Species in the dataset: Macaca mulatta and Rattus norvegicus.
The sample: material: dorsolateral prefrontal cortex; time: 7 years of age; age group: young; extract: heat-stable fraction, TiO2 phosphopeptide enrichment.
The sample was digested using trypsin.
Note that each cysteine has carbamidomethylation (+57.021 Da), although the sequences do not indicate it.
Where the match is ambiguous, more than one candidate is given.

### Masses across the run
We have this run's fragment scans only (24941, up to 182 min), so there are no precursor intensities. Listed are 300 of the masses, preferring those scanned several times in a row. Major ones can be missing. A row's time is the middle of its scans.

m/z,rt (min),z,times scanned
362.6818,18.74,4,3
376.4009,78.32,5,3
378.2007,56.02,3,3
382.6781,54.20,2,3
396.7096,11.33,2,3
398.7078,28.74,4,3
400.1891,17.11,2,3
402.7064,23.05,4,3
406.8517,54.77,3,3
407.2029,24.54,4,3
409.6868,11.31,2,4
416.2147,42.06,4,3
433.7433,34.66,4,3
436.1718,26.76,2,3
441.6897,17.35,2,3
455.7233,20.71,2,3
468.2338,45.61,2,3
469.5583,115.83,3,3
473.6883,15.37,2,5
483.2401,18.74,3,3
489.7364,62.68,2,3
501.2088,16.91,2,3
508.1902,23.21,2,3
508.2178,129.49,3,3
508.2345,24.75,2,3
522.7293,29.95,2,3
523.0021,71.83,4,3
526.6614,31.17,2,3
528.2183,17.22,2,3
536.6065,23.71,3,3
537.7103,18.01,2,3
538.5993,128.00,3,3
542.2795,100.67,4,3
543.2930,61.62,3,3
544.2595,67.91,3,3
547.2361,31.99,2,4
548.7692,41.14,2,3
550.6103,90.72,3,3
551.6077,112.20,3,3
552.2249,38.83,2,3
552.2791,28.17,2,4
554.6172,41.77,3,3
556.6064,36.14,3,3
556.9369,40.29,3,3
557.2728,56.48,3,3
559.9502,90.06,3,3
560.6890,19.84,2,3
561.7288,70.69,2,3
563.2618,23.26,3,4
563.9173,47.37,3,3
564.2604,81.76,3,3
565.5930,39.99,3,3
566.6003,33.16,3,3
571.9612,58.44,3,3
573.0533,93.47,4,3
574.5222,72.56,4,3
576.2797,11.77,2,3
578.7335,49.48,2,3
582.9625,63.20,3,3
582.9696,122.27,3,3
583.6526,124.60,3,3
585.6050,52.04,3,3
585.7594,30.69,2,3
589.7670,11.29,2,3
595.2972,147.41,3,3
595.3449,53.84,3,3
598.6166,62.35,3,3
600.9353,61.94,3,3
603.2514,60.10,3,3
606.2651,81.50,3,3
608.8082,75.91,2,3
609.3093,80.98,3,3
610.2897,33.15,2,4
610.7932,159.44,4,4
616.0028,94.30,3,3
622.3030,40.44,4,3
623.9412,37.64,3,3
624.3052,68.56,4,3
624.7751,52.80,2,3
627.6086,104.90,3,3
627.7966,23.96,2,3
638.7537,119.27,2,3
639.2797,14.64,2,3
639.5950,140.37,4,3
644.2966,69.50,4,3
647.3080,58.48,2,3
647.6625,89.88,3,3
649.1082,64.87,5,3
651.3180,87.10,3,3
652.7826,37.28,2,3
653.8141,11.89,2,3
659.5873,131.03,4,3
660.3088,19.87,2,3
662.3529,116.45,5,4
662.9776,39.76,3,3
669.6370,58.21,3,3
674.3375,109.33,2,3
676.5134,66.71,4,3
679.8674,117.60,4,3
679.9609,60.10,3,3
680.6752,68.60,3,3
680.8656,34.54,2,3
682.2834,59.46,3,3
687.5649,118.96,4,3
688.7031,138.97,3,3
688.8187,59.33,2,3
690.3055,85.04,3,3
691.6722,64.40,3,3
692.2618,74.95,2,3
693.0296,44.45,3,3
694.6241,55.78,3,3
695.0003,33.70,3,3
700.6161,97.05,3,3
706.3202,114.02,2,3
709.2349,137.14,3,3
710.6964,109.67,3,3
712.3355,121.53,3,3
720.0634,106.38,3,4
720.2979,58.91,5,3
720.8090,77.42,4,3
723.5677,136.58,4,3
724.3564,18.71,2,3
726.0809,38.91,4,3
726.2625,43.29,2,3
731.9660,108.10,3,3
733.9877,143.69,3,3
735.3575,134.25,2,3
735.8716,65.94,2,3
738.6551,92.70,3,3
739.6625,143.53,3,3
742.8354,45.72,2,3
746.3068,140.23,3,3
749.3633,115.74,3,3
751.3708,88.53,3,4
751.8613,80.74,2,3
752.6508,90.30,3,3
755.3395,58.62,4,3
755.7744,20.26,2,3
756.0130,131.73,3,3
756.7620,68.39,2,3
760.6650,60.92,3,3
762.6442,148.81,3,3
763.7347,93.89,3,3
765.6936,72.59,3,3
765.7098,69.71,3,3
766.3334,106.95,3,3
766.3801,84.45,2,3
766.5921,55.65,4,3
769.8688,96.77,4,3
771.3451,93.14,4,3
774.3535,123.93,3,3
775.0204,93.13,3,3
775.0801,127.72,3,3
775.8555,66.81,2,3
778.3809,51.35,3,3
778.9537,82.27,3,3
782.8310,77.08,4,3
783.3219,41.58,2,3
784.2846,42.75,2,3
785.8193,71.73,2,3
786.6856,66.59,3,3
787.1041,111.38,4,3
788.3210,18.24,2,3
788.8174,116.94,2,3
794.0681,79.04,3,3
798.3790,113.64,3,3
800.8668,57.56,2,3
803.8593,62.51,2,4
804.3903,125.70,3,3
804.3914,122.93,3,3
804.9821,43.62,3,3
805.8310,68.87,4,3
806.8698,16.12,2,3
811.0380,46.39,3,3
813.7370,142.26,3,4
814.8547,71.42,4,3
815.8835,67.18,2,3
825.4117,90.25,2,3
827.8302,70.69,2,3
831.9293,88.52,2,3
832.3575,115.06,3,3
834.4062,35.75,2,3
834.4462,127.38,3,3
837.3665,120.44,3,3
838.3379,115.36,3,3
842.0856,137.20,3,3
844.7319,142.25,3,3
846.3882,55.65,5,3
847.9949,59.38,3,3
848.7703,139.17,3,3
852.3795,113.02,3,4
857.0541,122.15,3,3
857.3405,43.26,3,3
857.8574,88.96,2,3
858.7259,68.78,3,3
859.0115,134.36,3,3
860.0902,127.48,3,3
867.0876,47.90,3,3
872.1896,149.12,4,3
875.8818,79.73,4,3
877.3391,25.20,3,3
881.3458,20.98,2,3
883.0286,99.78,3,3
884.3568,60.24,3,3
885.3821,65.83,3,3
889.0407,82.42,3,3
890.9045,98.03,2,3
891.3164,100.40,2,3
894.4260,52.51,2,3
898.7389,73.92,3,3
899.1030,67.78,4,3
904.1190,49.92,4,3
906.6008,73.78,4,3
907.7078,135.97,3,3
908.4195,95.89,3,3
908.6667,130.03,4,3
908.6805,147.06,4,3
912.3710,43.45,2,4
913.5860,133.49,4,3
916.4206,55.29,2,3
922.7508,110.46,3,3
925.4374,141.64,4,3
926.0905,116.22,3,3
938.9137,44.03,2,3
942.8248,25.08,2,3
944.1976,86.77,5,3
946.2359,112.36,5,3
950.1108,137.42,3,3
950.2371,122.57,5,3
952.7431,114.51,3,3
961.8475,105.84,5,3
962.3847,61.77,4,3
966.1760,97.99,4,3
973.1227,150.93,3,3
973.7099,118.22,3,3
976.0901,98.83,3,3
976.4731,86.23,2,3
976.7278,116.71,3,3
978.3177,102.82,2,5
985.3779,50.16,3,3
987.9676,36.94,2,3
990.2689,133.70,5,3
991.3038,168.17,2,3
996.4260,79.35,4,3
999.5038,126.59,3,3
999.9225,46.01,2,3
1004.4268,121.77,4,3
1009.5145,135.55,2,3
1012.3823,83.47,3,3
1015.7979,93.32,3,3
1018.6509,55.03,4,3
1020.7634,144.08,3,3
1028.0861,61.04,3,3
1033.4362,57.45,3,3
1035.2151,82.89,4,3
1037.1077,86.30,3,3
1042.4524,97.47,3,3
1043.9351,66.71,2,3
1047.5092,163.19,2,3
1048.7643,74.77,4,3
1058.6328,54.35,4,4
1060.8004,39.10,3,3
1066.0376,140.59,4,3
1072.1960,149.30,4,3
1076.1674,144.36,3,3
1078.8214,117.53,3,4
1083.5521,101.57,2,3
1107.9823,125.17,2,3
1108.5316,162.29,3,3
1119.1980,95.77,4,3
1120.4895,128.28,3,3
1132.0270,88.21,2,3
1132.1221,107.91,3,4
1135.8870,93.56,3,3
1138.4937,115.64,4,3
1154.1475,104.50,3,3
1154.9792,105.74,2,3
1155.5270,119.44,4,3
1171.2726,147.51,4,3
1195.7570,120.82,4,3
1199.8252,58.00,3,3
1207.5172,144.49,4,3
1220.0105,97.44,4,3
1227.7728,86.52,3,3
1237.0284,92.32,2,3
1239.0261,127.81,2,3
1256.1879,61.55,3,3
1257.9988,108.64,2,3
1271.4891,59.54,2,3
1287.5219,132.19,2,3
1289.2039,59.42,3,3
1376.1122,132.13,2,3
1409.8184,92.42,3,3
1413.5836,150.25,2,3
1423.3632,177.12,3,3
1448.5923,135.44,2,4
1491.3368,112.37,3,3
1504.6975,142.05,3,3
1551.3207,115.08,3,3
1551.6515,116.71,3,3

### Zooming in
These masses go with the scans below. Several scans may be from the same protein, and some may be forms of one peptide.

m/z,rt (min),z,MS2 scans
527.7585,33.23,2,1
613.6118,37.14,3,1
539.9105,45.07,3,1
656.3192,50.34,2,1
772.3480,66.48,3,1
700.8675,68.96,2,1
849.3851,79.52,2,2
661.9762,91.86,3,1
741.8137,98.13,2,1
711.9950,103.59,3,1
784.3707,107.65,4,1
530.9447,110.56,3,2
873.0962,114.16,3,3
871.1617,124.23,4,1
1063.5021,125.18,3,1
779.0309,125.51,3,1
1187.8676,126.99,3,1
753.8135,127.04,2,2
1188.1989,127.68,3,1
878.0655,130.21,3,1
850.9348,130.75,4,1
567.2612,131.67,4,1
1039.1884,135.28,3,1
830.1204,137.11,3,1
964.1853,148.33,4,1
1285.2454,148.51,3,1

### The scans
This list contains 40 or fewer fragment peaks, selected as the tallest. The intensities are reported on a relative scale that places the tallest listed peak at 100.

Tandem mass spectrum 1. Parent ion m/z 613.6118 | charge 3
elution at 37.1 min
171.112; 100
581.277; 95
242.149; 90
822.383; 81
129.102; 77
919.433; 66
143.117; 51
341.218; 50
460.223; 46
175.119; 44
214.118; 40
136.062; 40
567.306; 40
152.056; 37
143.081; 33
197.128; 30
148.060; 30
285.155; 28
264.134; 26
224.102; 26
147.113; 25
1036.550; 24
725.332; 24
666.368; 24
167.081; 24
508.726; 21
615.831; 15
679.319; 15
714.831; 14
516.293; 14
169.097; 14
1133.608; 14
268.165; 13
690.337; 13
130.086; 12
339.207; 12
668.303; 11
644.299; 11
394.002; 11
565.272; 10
Interpretation: VAAAAAGSGPS(ph)PPGSPGHDR [0.55]; VAAAAAGS(ph)GPSPPGSPGHDR [0.40]
The fragments leave the site open.
Peak labels, taking the likeliest candidate: 171.112: b2+, 581.277: y5+, 242.149: b3+, 822.383: y8+, 919.433: y9+, 143.117: a2+, 460.223: y9++, 175.119: y1+, 214.118: internal-AAA, 143.081: internal-AA, 285.155: internal-AAAA, 725.332: y7+, 679.319: y15-H3PO4++, 714.831: y16-H3PO4++, 668.303: y6+

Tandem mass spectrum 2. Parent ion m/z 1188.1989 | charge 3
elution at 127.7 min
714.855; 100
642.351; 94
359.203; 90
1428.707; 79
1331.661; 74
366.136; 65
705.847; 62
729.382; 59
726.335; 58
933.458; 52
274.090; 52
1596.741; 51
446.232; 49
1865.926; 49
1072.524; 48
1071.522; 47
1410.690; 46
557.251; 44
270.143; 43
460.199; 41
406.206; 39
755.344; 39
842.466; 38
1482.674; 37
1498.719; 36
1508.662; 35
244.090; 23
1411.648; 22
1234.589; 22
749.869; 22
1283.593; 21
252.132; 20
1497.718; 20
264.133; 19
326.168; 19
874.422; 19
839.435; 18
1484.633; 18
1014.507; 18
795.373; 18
Interpretation: SSPGLYTS(ph)PGQDSLQPTAVS(ph)PPYGGDISPVSPSR via the M+1 peak [0.40]; SS(ph)PGLYTSPGQDSLQPTAVS(ph)PPYGGDISPVSPSR via the M+1 peak [0.25]; SSPGLYT(ph)SPGQDSLQPTAVS(ph)PPYGGDISPVSPSR via the M+1 peak [0.10]; S(ph)SPGLYTSPGQDSLQPTAVS(ph)PPYGGDISPVSPSR via the M+1 peak [0.05]
The fragments leave the site open.
Peak labels, taking the likeliest candidate: 714.855: y14++, 642.351: y6+, 359.203: y3+, 1428.707: y14+, 1331.661: y13+, 705.847: y14-H2O++, 729.382: y7+, 933.458: y19-H3PO4++, 1596.741: y31-H3PO4++, 446.232: y4+, 1865.926: y19-H3PO4+, 1072.524: y11+ 13C, 1071.522: y11+, 1410.690: y14-H2O+, 270.143: internal-PTA, 842.466: y8+, 1498.719: y15-H3PO4+ 13C, 244.090: internal-QD, 1411.648: y14-NH3+, 1234.589: y12+, 252.132: internal-PTA-H2O, 1497.718: y15-H3PO4+, 874.422: y17-H2O++, 1014.507: y10+

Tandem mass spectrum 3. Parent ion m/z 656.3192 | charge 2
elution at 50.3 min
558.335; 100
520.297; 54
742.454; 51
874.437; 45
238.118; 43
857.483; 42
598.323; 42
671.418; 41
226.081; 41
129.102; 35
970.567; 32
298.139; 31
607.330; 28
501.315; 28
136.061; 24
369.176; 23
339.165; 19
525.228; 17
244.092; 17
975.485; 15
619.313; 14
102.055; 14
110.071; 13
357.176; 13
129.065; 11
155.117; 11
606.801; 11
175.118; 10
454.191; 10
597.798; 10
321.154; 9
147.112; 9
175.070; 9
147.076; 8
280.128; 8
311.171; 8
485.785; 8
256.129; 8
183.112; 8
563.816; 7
Interpretation: SSS(ph)LDALGPTRK [0.98]
Peak labels: 558.335: y5+, 520.297: y10-H3PO4++, 742.454: y7+, 238.118: internal-GPT-H2O, 857.483: y8+, 671.418: y6+, 129.102: y1-H2O+, 970.567: y9+, 607.330: precursor-H3PO4++, 501.315: y4+, 244.092: b3-H3PO4+, 357.176: b4-H3PO4+, 147.112: y1+, 175.070: b2+, 147.076: a2+, 485.785: y9++, 256.129: internal-GPT, 563.816: y11-H3PO4++

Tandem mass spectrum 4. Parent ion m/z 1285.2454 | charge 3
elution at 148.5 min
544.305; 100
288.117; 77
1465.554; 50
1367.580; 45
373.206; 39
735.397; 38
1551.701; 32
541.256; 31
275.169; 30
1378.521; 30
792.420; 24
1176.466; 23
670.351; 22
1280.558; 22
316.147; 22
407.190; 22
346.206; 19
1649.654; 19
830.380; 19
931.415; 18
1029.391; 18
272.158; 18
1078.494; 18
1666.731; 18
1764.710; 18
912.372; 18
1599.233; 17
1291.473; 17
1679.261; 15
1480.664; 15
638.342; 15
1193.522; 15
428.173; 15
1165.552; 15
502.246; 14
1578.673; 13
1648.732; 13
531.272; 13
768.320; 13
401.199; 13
Interpretation: TEGITGPPPDSLKPMGPDDAIDALSSDFTCGS(ph)PTAAGK [0.90]
Peak labels: 544.305: y6+, 288.117: b3+, 1465.554: y14+, 1367.580: y14-H3PO4+, 373.206: a4+, 1551.701: y16-H3PO4+, 541.256: b6-H2O+, 275.169: y3+, 1378.521: y13+, 1176.466: y11+, 670.351: y8-H3PO4+, 1280.558: y13-H3PO4+, 316.147: internal-DSL, 407.190: internal-PPPD, 346.206: y4+, 830.380: y9-H3PO4+, 931.415: y10-H3PO4+, 1029.391: y10+, 272.158: internal-GIT, 1078.494: y11-H3PO4+, 1666.731: y17-H3PO4+, 1764.710: y17+, 1599.233: y32-H3PO4++, 1480.664: y15-H3PO4+, 638.342: internal-PPDSLK, 1193.522: y12-H3PO4+, 1165.552: b12+, 502.246: b5+, 768.320: y8+, 401.199: b4+

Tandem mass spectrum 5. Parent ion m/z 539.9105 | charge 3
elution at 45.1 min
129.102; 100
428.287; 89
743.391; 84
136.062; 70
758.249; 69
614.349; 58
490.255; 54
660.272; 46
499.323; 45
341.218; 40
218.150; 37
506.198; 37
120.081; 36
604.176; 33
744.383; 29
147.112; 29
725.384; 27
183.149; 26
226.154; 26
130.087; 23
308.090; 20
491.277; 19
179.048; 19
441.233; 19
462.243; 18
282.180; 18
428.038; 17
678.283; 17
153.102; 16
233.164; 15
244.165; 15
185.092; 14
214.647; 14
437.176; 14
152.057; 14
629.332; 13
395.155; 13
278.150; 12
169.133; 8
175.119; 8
Interpretation: ETSHS(ph)PGVEDAPIAK [0.50]; ETS(ph)HSPGVEDAPIAK [0.35]; ET(ph)SHSPGVEDAPIAK [0.15]
The fragments leave the site open.
Peak labels, taking the likeliest candidate: 129.102: y1-H2O+, 428.287: y4+, 743.391: y7+, 758.249: b7-H2O+, 614.349: y6+, 490.255: y10-NH3++, 499.323: y5+, 218.150: y2+, 604.176: b5-H2O+, 147.112: y1+, 725.384: y7-H2O+, 130.087: y1-NH3+, 282.180: internal-API, 678.283: b7-H3PO4+, 214.647: y4++, 437.176: b4-H2O+

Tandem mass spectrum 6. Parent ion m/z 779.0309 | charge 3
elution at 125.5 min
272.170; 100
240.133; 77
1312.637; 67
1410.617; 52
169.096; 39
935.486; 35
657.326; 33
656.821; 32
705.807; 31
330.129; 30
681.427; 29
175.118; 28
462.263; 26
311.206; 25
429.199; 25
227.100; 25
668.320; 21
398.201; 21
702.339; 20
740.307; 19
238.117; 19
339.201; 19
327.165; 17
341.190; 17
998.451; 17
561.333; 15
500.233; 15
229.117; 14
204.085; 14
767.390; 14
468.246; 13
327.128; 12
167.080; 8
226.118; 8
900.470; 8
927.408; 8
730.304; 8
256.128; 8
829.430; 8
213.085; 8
Interpretation: ASPAAVEEAVPEWASCLKS(ph)PR [0.90]
Peak labels: 272.170: y2+, 240.133: internal-PAA, 1312.637: y11-H3PO4+, 1410.617: y11+, 169.096: internal-PA, 657.326: y11-H3PO4++ 13C, 656.821: y11-H3PO4++, 705.807: y11++, 330.129: internal-EEA, 175.118: y1+, 429.199: internal-AVEE, 227.100: internal-PE, 398.201: b5+, 238.117: b3-H2O+, 339.201: internal-PAAV, 327.165: b4+, 341.190: y3-H3PO4+, 998.451: y8+, 229.117: internal-VE, 468.246: internal-PAAVE, 900.470: y8-H3PO4+, 927.408: y7+, 256.128: b3+, 829.430: y7-H3PO4+

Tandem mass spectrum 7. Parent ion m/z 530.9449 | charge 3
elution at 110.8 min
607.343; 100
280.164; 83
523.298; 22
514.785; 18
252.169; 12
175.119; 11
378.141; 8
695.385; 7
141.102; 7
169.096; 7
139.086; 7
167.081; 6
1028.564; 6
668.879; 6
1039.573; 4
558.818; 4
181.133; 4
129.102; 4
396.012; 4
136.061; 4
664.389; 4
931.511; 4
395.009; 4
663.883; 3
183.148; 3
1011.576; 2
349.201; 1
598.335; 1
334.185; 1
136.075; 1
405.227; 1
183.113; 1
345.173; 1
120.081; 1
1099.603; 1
Interpretation: S(ph)PLPAPPRPFLYR [0.99]
Peak labels: 607.343: y10++, 280.164: b3-H3PO4+, 523.298: y8++, 514.785: y8-NH3++, 175.119: y1+, 378.141: b3+, 695.385: y5+, 141.102: internal-PA-CO, 169.096: internal-PA, 167.081: b2-H3PO4+, 1028.564: y8-NH3+, 558.818: y9++, 664.389: y11++ 13C, 931.511: y7-NH3+, 663.883: y11++, 598.335: y4+, 136.075: imm Y, 120.081: imm F, 1099.603: y9-NH3+

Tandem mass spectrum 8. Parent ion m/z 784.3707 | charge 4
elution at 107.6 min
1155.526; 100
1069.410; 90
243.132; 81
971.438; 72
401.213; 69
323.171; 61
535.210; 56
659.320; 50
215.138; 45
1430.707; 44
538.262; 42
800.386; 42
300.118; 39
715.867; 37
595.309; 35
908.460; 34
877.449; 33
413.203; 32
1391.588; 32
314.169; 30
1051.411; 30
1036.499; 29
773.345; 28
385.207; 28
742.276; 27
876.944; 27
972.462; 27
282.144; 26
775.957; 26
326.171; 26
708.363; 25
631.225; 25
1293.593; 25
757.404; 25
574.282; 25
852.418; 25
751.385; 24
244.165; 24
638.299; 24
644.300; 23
Interpretation: LEAPPSPSLGSGLGTEHLPPQPTESSS(ph)PER [0.45]; LEAPPSPSLGSGLGTEHLPPQPTES(ph)SSPER [0.25]; LEAPPSPSLGSGLGTEHLPPQPTESS(ph)SPER [0.15]
The fragments leave the site open.
Peak labels, taking the likeliest candidate: 1069.410: y9+, 243.132: b2+, 971.438: y9-H3PO4+, 401.213: y3+, 323.171: internal-PPQ, 535.210: y9++, 215.138: a2+, 595.309: b6+, 1391.588: y12+, 314.169: b3+, 1051.411: y9-H2O+, 773.345: y7-H3PO4+, 385.207: internal-SPSL, 742.276: y6+, 972.462: y18-H3PO4++, 282.144: internal-PPS, 1293.593: y12-H3PO4+, 644.300: y6-H3PO4+

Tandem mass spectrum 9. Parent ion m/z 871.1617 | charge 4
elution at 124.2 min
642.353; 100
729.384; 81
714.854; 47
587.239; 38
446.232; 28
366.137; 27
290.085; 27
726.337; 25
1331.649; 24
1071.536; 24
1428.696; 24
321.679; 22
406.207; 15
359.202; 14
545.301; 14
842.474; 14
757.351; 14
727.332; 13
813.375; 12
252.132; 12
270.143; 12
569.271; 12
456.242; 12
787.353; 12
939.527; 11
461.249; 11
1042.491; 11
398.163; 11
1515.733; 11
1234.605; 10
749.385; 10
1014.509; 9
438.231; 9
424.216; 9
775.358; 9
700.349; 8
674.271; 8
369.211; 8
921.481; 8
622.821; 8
Interpretation: SS(ph)PGLYTSPGQDSLQPTAVSPPYGGDISPVSPSR [0.35]; SSPGLYTS(ph)PGQDSLQPTAVSPPYGGDISPVSPSR [0.30]; S(ph)SPGLYTSPGQDSLQPTAVSPPYGGDISPVSPSR [0.10]
The fragments leave the site open.
Peak labels, taking the likeliest candidate: 642.353: y6+, 729.384: y7+, 714.854: y14++, 587.239: internal-PPYGGD, 446.232: y4+, 1331.649: y13+, 1071.536: y11+, 1428.696: y14+, 321.679: y6++, 359.202: y3+, 545.301: y5+, 842.474: y8+, 252.132: internal-PTA-H2O, 270.143: internal-PTA, 456.242: internal-PTAVS, 398.163: internal-PGQD, 1515.733: y15+, 1234.605: y12+, 1014.509: y10+, 424.216: b5-H3PO4+, 775.358: b8-H3PO4+, 369.211: internal-PTAV

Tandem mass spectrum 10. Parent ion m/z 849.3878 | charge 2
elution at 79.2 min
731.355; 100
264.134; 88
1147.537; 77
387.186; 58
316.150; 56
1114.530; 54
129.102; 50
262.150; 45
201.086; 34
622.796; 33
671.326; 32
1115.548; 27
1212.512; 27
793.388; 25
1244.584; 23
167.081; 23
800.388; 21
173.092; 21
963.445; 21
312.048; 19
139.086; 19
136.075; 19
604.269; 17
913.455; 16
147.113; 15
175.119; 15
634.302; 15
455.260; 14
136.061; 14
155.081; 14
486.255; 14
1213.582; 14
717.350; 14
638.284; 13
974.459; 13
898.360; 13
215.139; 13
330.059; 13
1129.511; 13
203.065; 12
Interpretation: SDLAVSNIS(ph)PPSTDSK [0.99]
Peak labels: 731.355: y7+, 387.186: b4+, 316.150: b3+, 1114.530: y11-H3PO4+, 129.102: y1-H2O+, 1212.512: y11+, 800.388: precursor-H3PO4++, 913.455: y9-H3PO4+, 147.113: y1+, 634.302: y6+, 486.255: b5+, 898.360: y8+, 203.065: b2+

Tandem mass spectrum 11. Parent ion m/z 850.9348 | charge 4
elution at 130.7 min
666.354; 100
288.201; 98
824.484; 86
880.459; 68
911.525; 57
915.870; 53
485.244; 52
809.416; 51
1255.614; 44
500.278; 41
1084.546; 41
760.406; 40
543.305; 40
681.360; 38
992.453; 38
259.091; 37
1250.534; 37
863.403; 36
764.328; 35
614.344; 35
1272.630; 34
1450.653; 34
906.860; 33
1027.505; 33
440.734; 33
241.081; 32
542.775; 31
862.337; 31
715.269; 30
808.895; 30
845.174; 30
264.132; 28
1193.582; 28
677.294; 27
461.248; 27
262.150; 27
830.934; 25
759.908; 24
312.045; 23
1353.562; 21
Interpretation: ERAQPVQAFGSTLQEAAPSQLEGKLPS(ph)PDIR [0.90]
Peak labels: 666.354: y6-H3PO4+, 288.201: y2+, 880.459: b8+, 485.244: b4+, 809.416: b7+, 1255.614: b12-NH3+, 500.278: y4+, 1084.546: b10+, 760.406: y14-H3PO4++ 13C, 681.360: b6+, 764.328: y6+, 1272.630: b12+, 440.734: b8++, 542.775: b10++, 808.895: y14++, 759.908: y14-H3PO4++

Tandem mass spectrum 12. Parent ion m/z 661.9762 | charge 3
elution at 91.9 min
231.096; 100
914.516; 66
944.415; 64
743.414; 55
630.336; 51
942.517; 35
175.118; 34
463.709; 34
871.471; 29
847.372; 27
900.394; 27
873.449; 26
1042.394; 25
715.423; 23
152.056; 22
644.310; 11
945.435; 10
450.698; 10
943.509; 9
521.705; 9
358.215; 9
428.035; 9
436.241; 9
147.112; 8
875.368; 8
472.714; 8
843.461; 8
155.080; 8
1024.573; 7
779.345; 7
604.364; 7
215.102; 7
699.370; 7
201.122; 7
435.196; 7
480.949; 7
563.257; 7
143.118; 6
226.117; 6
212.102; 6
Interpretation: TARPFGIQAPGGTS(ph)QMER [0.50]; TARPFGIQAPGGT(ph)SQMER [0.40]
The fragments leave the site open.
Peak labels, taking the likeliest candidate: 914.516: a9+, 944.415: y9-H3PO4+, 743.414: b7+, 630.336: b6+, 942.517: b9+, 175.118: y1+, 871.471: b8+, 847.372: y8-H3PO4+, 1042.394: y9+, 715.423: a7+, 521.705: y9++, 436.241: b8++, 472.714: y9-H3PO4++, 155.080: b2-H2O+, 435.196: y3+, 563.257: y4+, 226.117: internal-APG, 212.102: internal-PGG

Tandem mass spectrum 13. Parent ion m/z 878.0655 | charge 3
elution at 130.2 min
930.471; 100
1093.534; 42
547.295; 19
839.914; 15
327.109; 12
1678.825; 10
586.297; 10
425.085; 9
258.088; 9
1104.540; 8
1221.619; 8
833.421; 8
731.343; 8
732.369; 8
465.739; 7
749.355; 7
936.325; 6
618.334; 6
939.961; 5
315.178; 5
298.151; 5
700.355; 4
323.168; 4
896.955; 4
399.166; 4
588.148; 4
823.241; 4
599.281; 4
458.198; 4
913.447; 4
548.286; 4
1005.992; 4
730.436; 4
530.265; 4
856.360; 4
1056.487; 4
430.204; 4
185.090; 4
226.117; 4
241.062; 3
Interpretation: CPS(ph)PTMSLPSSWKYPTNAPGAFR [0.99]
Peak labels: 930.471: y9+, 1093.534: y10+, 547.295: y5+, 839.914: y15++, 327.109: b3-H3PO4+, 1678.825: y15+, 586.297: internal-PSSWK, 425.085: b3+, 258.088: b2+, 1104.540: y20++, 1221.619: y11+, 833.421: y8+, 732.369: y7+, 465.739: y9++, 749.355: internal-PSSWKY, 936.325: b8-H2O+, 618.334: y6+, 939.961: y17++, 315.178: internal-WK, 823.241: b7-H2O+, 458.198: internal-PSSW, 913.447: y9-NH3+, 530.265: y5-NH3+, 856.360: b8-H3PO4+, 185.090: internal-PS, 226.117: internal-APG

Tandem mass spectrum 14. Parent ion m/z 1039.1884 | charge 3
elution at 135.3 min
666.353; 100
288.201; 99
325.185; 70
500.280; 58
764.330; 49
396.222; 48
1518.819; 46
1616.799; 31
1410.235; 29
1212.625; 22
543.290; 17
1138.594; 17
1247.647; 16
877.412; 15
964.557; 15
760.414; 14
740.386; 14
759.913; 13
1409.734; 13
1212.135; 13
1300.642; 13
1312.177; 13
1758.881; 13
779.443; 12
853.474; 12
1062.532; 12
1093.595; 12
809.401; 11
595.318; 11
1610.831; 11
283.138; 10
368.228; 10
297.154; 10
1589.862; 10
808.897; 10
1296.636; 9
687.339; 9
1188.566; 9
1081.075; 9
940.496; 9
Relative to scan 11, the neutral mass is about 285.17 Da lighter. The peaks in common include that scan's y2+, y4+, y6+ and y14++.
Interpretation: AQPVQAFGSTLQEAAPSQLEGKLPS(ph)PDIR [0.99]
Peak labels: 666.353: y6-H3PO4+, 288.201: y2+, 325.185: internal-QPV, 500.280: y4+, 764.330: y6+, 396.222: b4+, 1518.819: y14-H3PO4+, 1616.799: y14+, 1410.235: y27-H3PO4++ 13C, 543.290: internal-PVQAF, 1138.594: y22-H3PO4++, 1247.647: y24-H3PO4++, 877.412: y7+, 964.557: y9-H3PO4+, 760.414: y14-H3PO4++ 13C, 759.913: y14-H3PO4++, 1409.734: y27-H3PO4++, 1212.135: y23-H3PO4++, 1758.881: y16+, 779.443: y7-H3PO4+, 1062.532: y9+, 1093.595: y10-H3PO4+, 809.401: y14++ 13C, 595.318: b6+, 368.228: a4+, 297.154: b3+, 1589.862: y15-H3PO4+, 808.897: y14++, 1296.636: y24++

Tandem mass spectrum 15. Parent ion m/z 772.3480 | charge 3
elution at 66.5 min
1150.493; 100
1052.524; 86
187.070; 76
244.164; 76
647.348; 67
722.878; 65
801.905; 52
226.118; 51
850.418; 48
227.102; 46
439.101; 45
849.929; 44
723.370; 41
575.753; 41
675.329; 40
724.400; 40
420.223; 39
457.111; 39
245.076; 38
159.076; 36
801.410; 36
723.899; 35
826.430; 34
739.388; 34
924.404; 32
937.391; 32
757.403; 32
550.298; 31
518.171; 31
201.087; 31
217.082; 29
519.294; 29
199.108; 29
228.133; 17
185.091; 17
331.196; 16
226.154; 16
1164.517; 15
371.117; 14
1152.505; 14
Interpretation: GESDEPPPQVQPES(ph)PETVSPK via the M+1 peak [0.85]; GESDEPPPQVQPESPET(ph)VSPK via the M+1 peak [0.05]
The fragments leave the site open.
Peak labels, taking the likeliest candidate: 1150.493: y10+, 1052.524: y10-H3PO4+, 187.070: b2+, 244.164: y2+, 647.348: internal-PPPQVQ, 801.905: y15-H3PO4++ 13C, 226.118: internal-PQ, 227.102: internal-EP, 849.929: y16-H3PO4++, 575.753: y10++, 420.223: internal-PPPQ, 245.076: internal-DE, 159.076: a2+, 801.410: y15-H3PO4++, 826.430: y8-H3PO4+, 739.388: y7-H2O+, 924.404: y8+, 937.391: b9+, 757.403: y7+, 550.298: internal-PPQVQ, 518.171: b5+, 217.082: internal-ES, 199.108: internal-EP-CO, 228.133: internal-QV, 185.091: internal-SP, 331.196: y3+, 226.154: y2-H2O+, 1164.517: b11+, 371.117: b4-H2O+

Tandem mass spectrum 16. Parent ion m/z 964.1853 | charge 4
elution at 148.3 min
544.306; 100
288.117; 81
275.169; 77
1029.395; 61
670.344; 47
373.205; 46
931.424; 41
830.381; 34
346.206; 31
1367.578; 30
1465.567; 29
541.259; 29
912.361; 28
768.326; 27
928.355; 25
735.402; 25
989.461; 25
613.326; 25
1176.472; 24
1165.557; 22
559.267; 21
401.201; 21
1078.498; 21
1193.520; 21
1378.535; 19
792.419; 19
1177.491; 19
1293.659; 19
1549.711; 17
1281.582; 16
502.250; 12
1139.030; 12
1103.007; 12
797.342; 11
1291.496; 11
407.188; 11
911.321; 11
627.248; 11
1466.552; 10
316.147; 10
Same neutral mass as scan 4, in a different charge state and at about the same time. Recurring here: that scan's y3+, y4+, y6+, y8+, y10+, y11+, y13+ and y14+.
Interpretation: TEGITGPPPDSLKPMGPDDAIDALSSDFTCGS(ph)PTAAGK [0.90]
Peak labels: 544.306: y6+, 288.117: b3+, 275.169: y3+, 1029.395: y10+, 670.344: y8-H3PO4+, 373.205: a4+, 931.424: y10-H3PO4+, 830.381: y9-H3PO4+, 346.206: y4+, 1367.578: y14-H3PO4+, 1465.567: y14+, 541.259: b6-H2O+, 768.326: y8+, 928.355: y9+, 613.326: y7-H3PO4+, 1176.472: y11+, 1165.557: b12+, 559.267: b6+, 401.201: b4+, 1078.498: y11-H3PO4+, 1193.520: y12-H3PO4+, 1378.535: y13+, 1293.659: b13+, 502.250: b5+, 1103.007: b22++, 1291.496: y12+, 407.188: internal-PPPD, 911.321: y9-NH3+, 316.147: internal-DSL

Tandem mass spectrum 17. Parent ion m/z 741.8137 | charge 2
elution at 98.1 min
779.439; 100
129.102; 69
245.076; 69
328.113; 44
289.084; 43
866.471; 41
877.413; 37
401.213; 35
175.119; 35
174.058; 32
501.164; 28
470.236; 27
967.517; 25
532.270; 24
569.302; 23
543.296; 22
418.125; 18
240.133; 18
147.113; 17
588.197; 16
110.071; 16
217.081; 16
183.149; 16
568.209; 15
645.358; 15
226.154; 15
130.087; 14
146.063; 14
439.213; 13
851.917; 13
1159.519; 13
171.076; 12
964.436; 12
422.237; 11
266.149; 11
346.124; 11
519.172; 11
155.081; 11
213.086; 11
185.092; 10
Interpretation: (ac)-MDETSPLVS(ph)PER [0.99]
Peak labels: 779.439: y7-H3PO4+, 245.076: internal-DE, 328.113: internal-DET-H2O, 289.084: b2+, 866.471: y8-H3PO4+, 877.413: y7+, 401.213: y3+, 175.119: y1+, 174.058: b1+, 501.164: b4-H2O+, 470.236: y4-H3PO4+, 967.517: y9-H3PO4+, 569.302: y5-H3PO4+, 418.125: b3+, 588.197: b5-H2O+, 217.081: internal-DE-CO, 568.209: y4+, 146.063: a1+, 439.213: y7++, 964.436: y8+, 346.124: internal-DET, 519.172: b4+, 185.092: internal-SP

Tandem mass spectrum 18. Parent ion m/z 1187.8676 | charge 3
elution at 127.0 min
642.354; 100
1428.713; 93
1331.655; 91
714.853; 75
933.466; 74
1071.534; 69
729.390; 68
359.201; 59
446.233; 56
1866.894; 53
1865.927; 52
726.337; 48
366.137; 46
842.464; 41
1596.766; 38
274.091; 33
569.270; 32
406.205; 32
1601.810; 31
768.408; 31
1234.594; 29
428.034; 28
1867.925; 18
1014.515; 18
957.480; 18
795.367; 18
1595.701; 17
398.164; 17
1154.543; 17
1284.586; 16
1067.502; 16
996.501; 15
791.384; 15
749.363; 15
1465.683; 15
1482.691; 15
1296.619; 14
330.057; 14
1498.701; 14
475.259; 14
Interpretation: SSPGLYTS(ph)PGQDSLQPTAVS(ph)PPYGGDISPVSPSR [0.40]; SS(ph)PGLYTSPGQDSLQPTAVS(ph)PPYGGDISPVSPSR [0.30]; SSPGLYT(ph)SPGQDSLQPTAVS(ph)PPYGGDISPVSPSR [0.10]; S(ph)SPGLYTSPGQDSLQPTAVS(ph)PPYGGDISPVSPSR [0.05]
The fragments leave the site open.
Peak labels, taking the likeliest candidate: 642.354: y6+, 1428.713: y14+, 1331.655: y13+, 714.853: y14++, 933.466: y19-H3PO4++, 1071.534: y11+, 729.390: y7+, 359.201: y3+, 446.233: y4+, 1865.927: y19-H3PO4+, 842.464: y8+, 1596.766: y31-H3PO4++, 1234.594: y12+, 1014.515: y10+, 957.480: y9+, 1595.701: y15+, 398.164: internal-PGQD, 996.501: y10-H2O+, 749.363: y15-H3PO4++, 1296.619: y25++

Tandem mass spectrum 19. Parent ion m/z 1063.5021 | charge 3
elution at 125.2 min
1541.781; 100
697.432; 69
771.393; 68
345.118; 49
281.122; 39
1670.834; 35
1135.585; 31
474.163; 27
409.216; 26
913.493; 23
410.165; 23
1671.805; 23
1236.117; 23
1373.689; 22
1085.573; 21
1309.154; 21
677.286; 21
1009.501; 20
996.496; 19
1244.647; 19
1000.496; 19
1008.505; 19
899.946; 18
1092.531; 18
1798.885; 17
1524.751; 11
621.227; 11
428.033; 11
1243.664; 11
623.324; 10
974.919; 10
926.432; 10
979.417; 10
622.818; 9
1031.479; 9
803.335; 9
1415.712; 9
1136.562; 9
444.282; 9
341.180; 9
Interpretation: S(ph)QM(ox)EFSISALSIQEPSNGTTASEPRPLSK [0.90]
Peak labels: 1541.781: y15+, 697.432: y6+, 771.393: y15++, 345.118: b3-H3PO4+, 1670.834: y16+, 1135.585: y22++, 474.163: b4-H3PO4+, 913.493: y8+, 1373.689: y26++, 1085.573: y10+, 1309.154: y25++, 899.946: y17++, 1798.885: y17+, 1524.751: y15-NH3+, 621.227: b5-H3PO4+, 1243.664: y12+, 979.417: b9-H3PO4+, 444.282: y4+

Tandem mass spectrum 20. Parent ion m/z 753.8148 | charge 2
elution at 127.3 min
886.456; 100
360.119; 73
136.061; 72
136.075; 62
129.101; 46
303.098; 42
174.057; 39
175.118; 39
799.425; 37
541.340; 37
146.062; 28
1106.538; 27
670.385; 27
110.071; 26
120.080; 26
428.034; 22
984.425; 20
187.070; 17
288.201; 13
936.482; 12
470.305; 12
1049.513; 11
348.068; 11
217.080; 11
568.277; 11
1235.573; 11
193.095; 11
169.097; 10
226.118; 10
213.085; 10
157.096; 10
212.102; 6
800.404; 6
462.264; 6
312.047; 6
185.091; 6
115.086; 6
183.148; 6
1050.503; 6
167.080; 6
Interpretation: (ac)-MEGYSEEAS(ph)LLR [0.99]
Peak labels: 886.456: y8-H3PO4+, 360.119: b3+, 136.075: imm Y, 303.098: b2+, 174.057: b1+, 175.118: y1+, 799.425: y7-H3PO4+, 541.340: y5-H3PO4+, 146.062: a1+, 1106.538: y10-H3PO4+, 670.385: y6-H3PO4+, 984.425: y8+, 187.070: internal-EG, 288.201: y2+, 470.305: y4-H3PO4+, 1049.513: y9-H3PO4+, 217.080: internal-SE, 568.277: y4+, 1235.573: y11-H3PO4+

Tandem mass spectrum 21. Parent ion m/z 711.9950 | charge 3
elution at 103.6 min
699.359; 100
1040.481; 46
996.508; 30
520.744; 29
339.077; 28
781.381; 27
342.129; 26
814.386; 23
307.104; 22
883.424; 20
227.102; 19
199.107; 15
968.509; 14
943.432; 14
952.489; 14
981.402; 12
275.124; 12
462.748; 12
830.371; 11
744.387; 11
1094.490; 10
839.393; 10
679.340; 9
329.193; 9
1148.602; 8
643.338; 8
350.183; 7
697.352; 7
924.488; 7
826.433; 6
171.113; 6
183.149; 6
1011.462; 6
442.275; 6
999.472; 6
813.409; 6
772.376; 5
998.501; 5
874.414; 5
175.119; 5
Interpretation: TS(ph)PSRDSLGLPEDPCLGPR [0.55]; TSPS(ph)RDSLGLPEDPCLGPR [0.15]; TSPSRDS(ph)LGLPEDPCLGPR [0.10]; T(ph)SPSRDSLGLPEDPCLGPR [0.10]
The fragments leave the site open.
Peak labels, taking the likeliest candidate: 699.359: y6+, 1040.481: y9+, 996.508: b10-H3PO4+, 520.744: y9++, 342.129: internal-PED, 814.386: y7+, 883.424: b9-H3PO4+, 227.102: internal-PE, 199.107: internal-PE-CO, 943.432: y8+, 981.402: b9+, 1094.490: b10+, 679.340: precursor-H3PO4+++, 329.193: y3+, 350.183: y6++, 171.113: internal-LG, 442.275: y4+, 175.119: y1+

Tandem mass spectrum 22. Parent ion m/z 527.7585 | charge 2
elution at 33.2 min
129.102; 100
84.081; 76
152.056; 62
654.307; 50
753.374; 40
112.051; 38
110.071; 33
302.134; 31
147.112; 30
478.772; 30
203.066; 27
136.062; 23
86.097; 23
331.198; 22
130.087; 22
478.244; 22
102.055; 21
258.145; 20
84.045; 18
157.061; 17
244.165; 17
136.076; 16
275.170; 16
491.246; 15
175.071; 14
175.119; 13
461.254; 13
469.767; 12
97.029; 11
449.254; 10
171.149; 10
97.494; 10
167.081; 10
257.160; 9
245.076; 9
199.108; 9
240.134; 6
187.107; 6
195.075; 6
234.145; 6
Interpretation: SDVVYTDQK [0.99]
Peak labels: 129.102: y1-H2O+, 84.081: imm K-NH3, 654.307: y5+, 753.374: y6+, 302.134: b3+, 147.112: y1+, 203.066: b2+, 130.087: y1-NH3+, 258.145: y2-NH3+, 84.045: imm Q-NH3, 136.076: imm Y, 275.170: y2+, 491.246: y4+, 175.071: a2+, 257.160: y2-H2O+

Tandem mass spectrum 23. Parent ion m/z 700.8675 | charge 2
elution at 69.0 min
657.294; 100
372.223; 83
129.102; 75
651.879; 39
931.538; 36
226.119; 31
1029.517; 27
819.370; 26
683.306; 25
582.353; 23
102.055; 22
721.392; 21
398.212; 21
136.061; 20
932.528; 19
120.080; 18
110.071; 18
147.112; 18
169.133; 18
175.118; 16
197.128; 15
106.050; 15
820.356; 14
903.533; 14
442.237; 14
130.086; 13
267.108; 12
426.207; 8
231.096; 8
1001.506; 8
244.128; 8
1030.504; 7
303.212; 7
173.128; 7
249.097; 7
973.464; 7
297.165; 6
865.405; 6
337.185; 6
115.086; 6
Interpretation: RAS(ph)EPVVPLPQK [0.90]
Peak labels: 372.223: y3+, 129.102: y1-H2O+, 651.879: precursor-H3PO4++, 931.538: b9-H3PO4+, 1029.517: b9+, 819.370: b7+, 582.353: y5+, 102.055: imm E, 721.392: b7-H3PO4+, 147.112: y1+, 130.086: y1-NH3+, 426.207: b4-H3PO4+, 297.165: b3-H3PO4+

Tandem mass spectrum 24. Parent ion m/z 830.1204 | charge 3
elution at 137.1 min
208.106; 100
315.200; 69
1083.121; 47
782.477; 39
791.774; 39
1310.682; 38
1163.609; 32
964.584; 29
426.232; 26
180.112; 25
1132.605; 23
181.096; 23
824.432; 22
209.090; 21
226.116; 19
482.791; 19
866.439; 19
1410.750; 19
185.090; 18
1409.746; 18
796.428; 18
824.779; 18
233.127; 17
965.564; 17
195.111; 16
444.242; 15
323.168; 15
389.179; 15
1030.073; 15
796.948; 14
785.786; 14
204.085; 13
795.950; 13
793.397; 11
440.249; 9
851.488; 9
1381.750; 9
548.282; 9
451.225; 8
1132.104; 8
Interpretation: QPPYQLRPSLFVLS(ph)PIKEPAK [0.90]
Peak labels: 208.106: b2-H2O+, 315.200: y3+, 1083.121: y19-H3PO4++, 782.477: y7+, 1310.682: b11-NH3+, 1163.609: b10-NH3+, 426.232: y4-H2O+, 824.432: precursor-NH3+++, 209.090: b2-NH3+, 226.116: b2+, 482.791: y9-H3PO4++, 866.439: b7-NH3+, 1410.750: b12-NH3+ 13C, 185.090: internal-PS, 1409.746: b12-NH3+, 195.111: internal-PP, 444.242: y4+, 323.168: b3+, 389.179: internal-PYQ, 851.488: y8-H3PO4+, 1132.104: y19++

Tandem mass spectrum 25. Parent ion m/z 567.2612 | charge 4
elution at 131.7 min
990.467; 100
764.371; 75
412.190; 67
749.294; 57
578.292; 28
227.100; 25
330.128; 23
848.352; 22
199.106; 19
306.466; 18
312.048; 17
Interpretation: DRAS(ph)PAAVEEAVPEWASCLK [0.90]
Peak labels: 990.467: y8+, 764.371: y6+, 412.190: b4-H3PO4+, 749.294: b7+, 578.292: y5+, 227.100: internal-PE, 330.128: internal-EEA, 199.106: internal-PE-CO

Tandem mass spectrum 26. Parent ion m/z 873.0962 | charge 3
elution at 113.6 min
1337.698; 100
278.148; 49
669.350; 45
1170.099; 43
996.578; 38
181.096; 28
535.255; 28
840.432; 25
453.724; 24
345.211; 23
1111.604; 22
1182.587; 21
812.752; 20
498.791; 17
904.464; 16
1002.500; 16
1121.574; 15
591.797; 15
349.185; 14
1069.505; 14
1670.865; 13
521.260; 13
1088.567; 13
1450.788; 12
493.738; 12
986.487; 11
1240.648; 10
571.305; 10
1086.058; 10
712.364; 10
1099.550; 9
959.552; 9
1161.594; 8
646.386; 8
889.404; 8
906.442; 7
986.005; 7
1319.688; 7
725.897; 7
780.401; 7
Interpretation: TPPASLYHGY(ph)LPEN(deam)GVLRPEPTK [0.60]
Peak labels: 1337.698: y12+, 278.148: b3-H2O+, 669.350: y12++, 996.578: y9+, 181.096: b2-H2O+, 840.432: precursor-H3PO4+++, 453.724: b9-H2O++, 345.211: y3+, 1111.604: y10+, 498.791: y9++, 349.185: b4-H2O+, 1450.788: y13+, 1240.648: y11+, 571.305: y5+, 712.364: b7-H2O+, 906.442: b9-H2O+, 1319.688: y12-H2O+, 725.897: y13++

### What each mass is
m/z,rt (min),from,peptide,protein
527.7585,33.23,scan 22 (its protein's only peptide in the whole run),SDVVYTDQK,ORM1 (rests on one peptide)
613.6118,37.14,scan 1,VAAAAAGSGPS(ph)PPGSPGHDR (site uncertain),PI4K2A
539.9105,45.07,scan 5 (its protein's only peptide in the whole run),ETSHS(ph)PGVEDAPIAK (site uncertain),LIM zinc-binding domain-containing protein (G7N6Y9) (rests on one peptide)
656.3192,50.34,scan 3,SSS(ph)LDALGPTRK,C1H1orf198
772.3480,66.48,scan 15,GESDEPPPQVQPES(ph)PETVSPK via the M+1 peak (site uncertain),RAB11FIP5
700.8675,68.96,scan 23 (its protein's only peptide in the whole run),RAS(ph)EPVVPLPQK,Second-like protein of apical protein (G7NRF6) (rests on one peptide)
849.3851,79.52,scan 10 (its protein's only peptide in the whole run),SDLAVSNIS(ph)PPSTDSK,C8H8orf34 (rests on one peptide)
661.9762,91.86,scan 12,TARPFGIQAPGGTS(ph)QMER (site uncertain),NDST1
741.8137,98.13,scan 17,(ac)-MDETSPLVS(ph)PER,PI4K2A
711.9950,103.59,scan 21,TS(ph)PSRDSLGLPEDPCLGPR (site uncertain),CARMIL2
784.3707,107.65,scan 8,LEAPPSPSLGSGLGTEHLPPQPTESSS(ph)PER (site uncertain),CARMIL2
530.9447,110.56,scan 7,S(ph)PLPAPPRPFLYR,NDST1
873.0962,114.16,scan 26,TPPASLYHGY(ph)LPEN(deam)GVLRPEPTK (uncertain),"NDST1, if the peptide is right"
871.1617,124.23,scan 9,SS(ph)PGLYTSPGQDSLQPTAVSPPYGGDISPVSPSR (only a guess),"NDST1, if the peptide is right"
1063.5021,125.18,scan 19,S(ph)QM(ox)EFSISALSIQEPSNGTTASEPRPLSK,C1H1orf198
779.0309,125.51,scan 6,ASPAAVEEAVPEWASCLKS(ph)PR,NDST1
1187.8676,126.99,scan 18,SSPGLYTS(ph)PGQDSLQPTAVS(ph)PPYGGDISPVSPSR (site uncertain),NDST1
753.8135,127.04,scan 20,(ac)-MEGYSEEAS(ph)LLR,NDST1
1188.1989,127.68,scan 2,SSPGLYTS(ph)PGQDSLQPTAVS(ph)PPYGGDISPVSPSR via the M+1 peak (site uncertain),NDST1
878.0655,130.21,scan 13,CPS(ph)PTMSLPSSWKYPTNAPGAFR,NDST1
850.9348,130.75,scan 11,ERAQPVQAFGSTLQEAAPSQLEGKLPS(ph)PDIR,C1H1orf198
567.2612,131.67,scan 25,DRAS(ph)PAAVEEAVPEWASCLK,NDST1
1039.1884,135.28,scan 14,AQPVQAFGSTLQEAAPSQLEGKLPS(ph)PDIR,C1H1orf198
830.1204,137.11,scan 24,QPPYQLRPSLFVLS(ph)PIKEPAK,NDST1
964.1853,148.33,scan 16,TEGITGPPPDSLKPMGPDDAIDALSSDFTCGS(ph)PTAAGK,CAST
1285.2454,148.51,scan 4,TEGITGPPPDSLKPMGPDDAIDALSSDFTCGS(ph)PTAAGK,CAST

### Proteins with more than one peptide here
- Scans 1 and 17: 2 peptides of Phosphatidylinositol 4-kinase type 2 (PI4K2A, A0A1D5QJT5). These scans cover residues 1-12 and 38-57 of its 480 residues.
- Scans 2, 6, 7, 12, 13, 18, 20, 24 and 25: 8 peptides of N-deacetylase and N-sulfotransferase 1 (NDST1, F6PL92). These scans cover residues 245-256, 483-500, 682-704, 752-774, 806-826, 863-896 and 1078-1090 of its 1141 residues. Scans 9 and 26 may belong here too.
- Scans 3, 11, 14 and 19: 4 peptides of Chromosome 1 C1orf198 homolog (C1H1orf198, F6TLD1). These scans cover residues 129-157, 173-184 and 263-293 of its 369 residues.
- Scans 8 and 21: 2 peptides of Capping protein, Arp2/3 and myosin-I linker protein 2 (CARMIL2, A0A1D5QSG7). These scans cover residues 1326-1344 and 1391-1420 of its 1436 residues.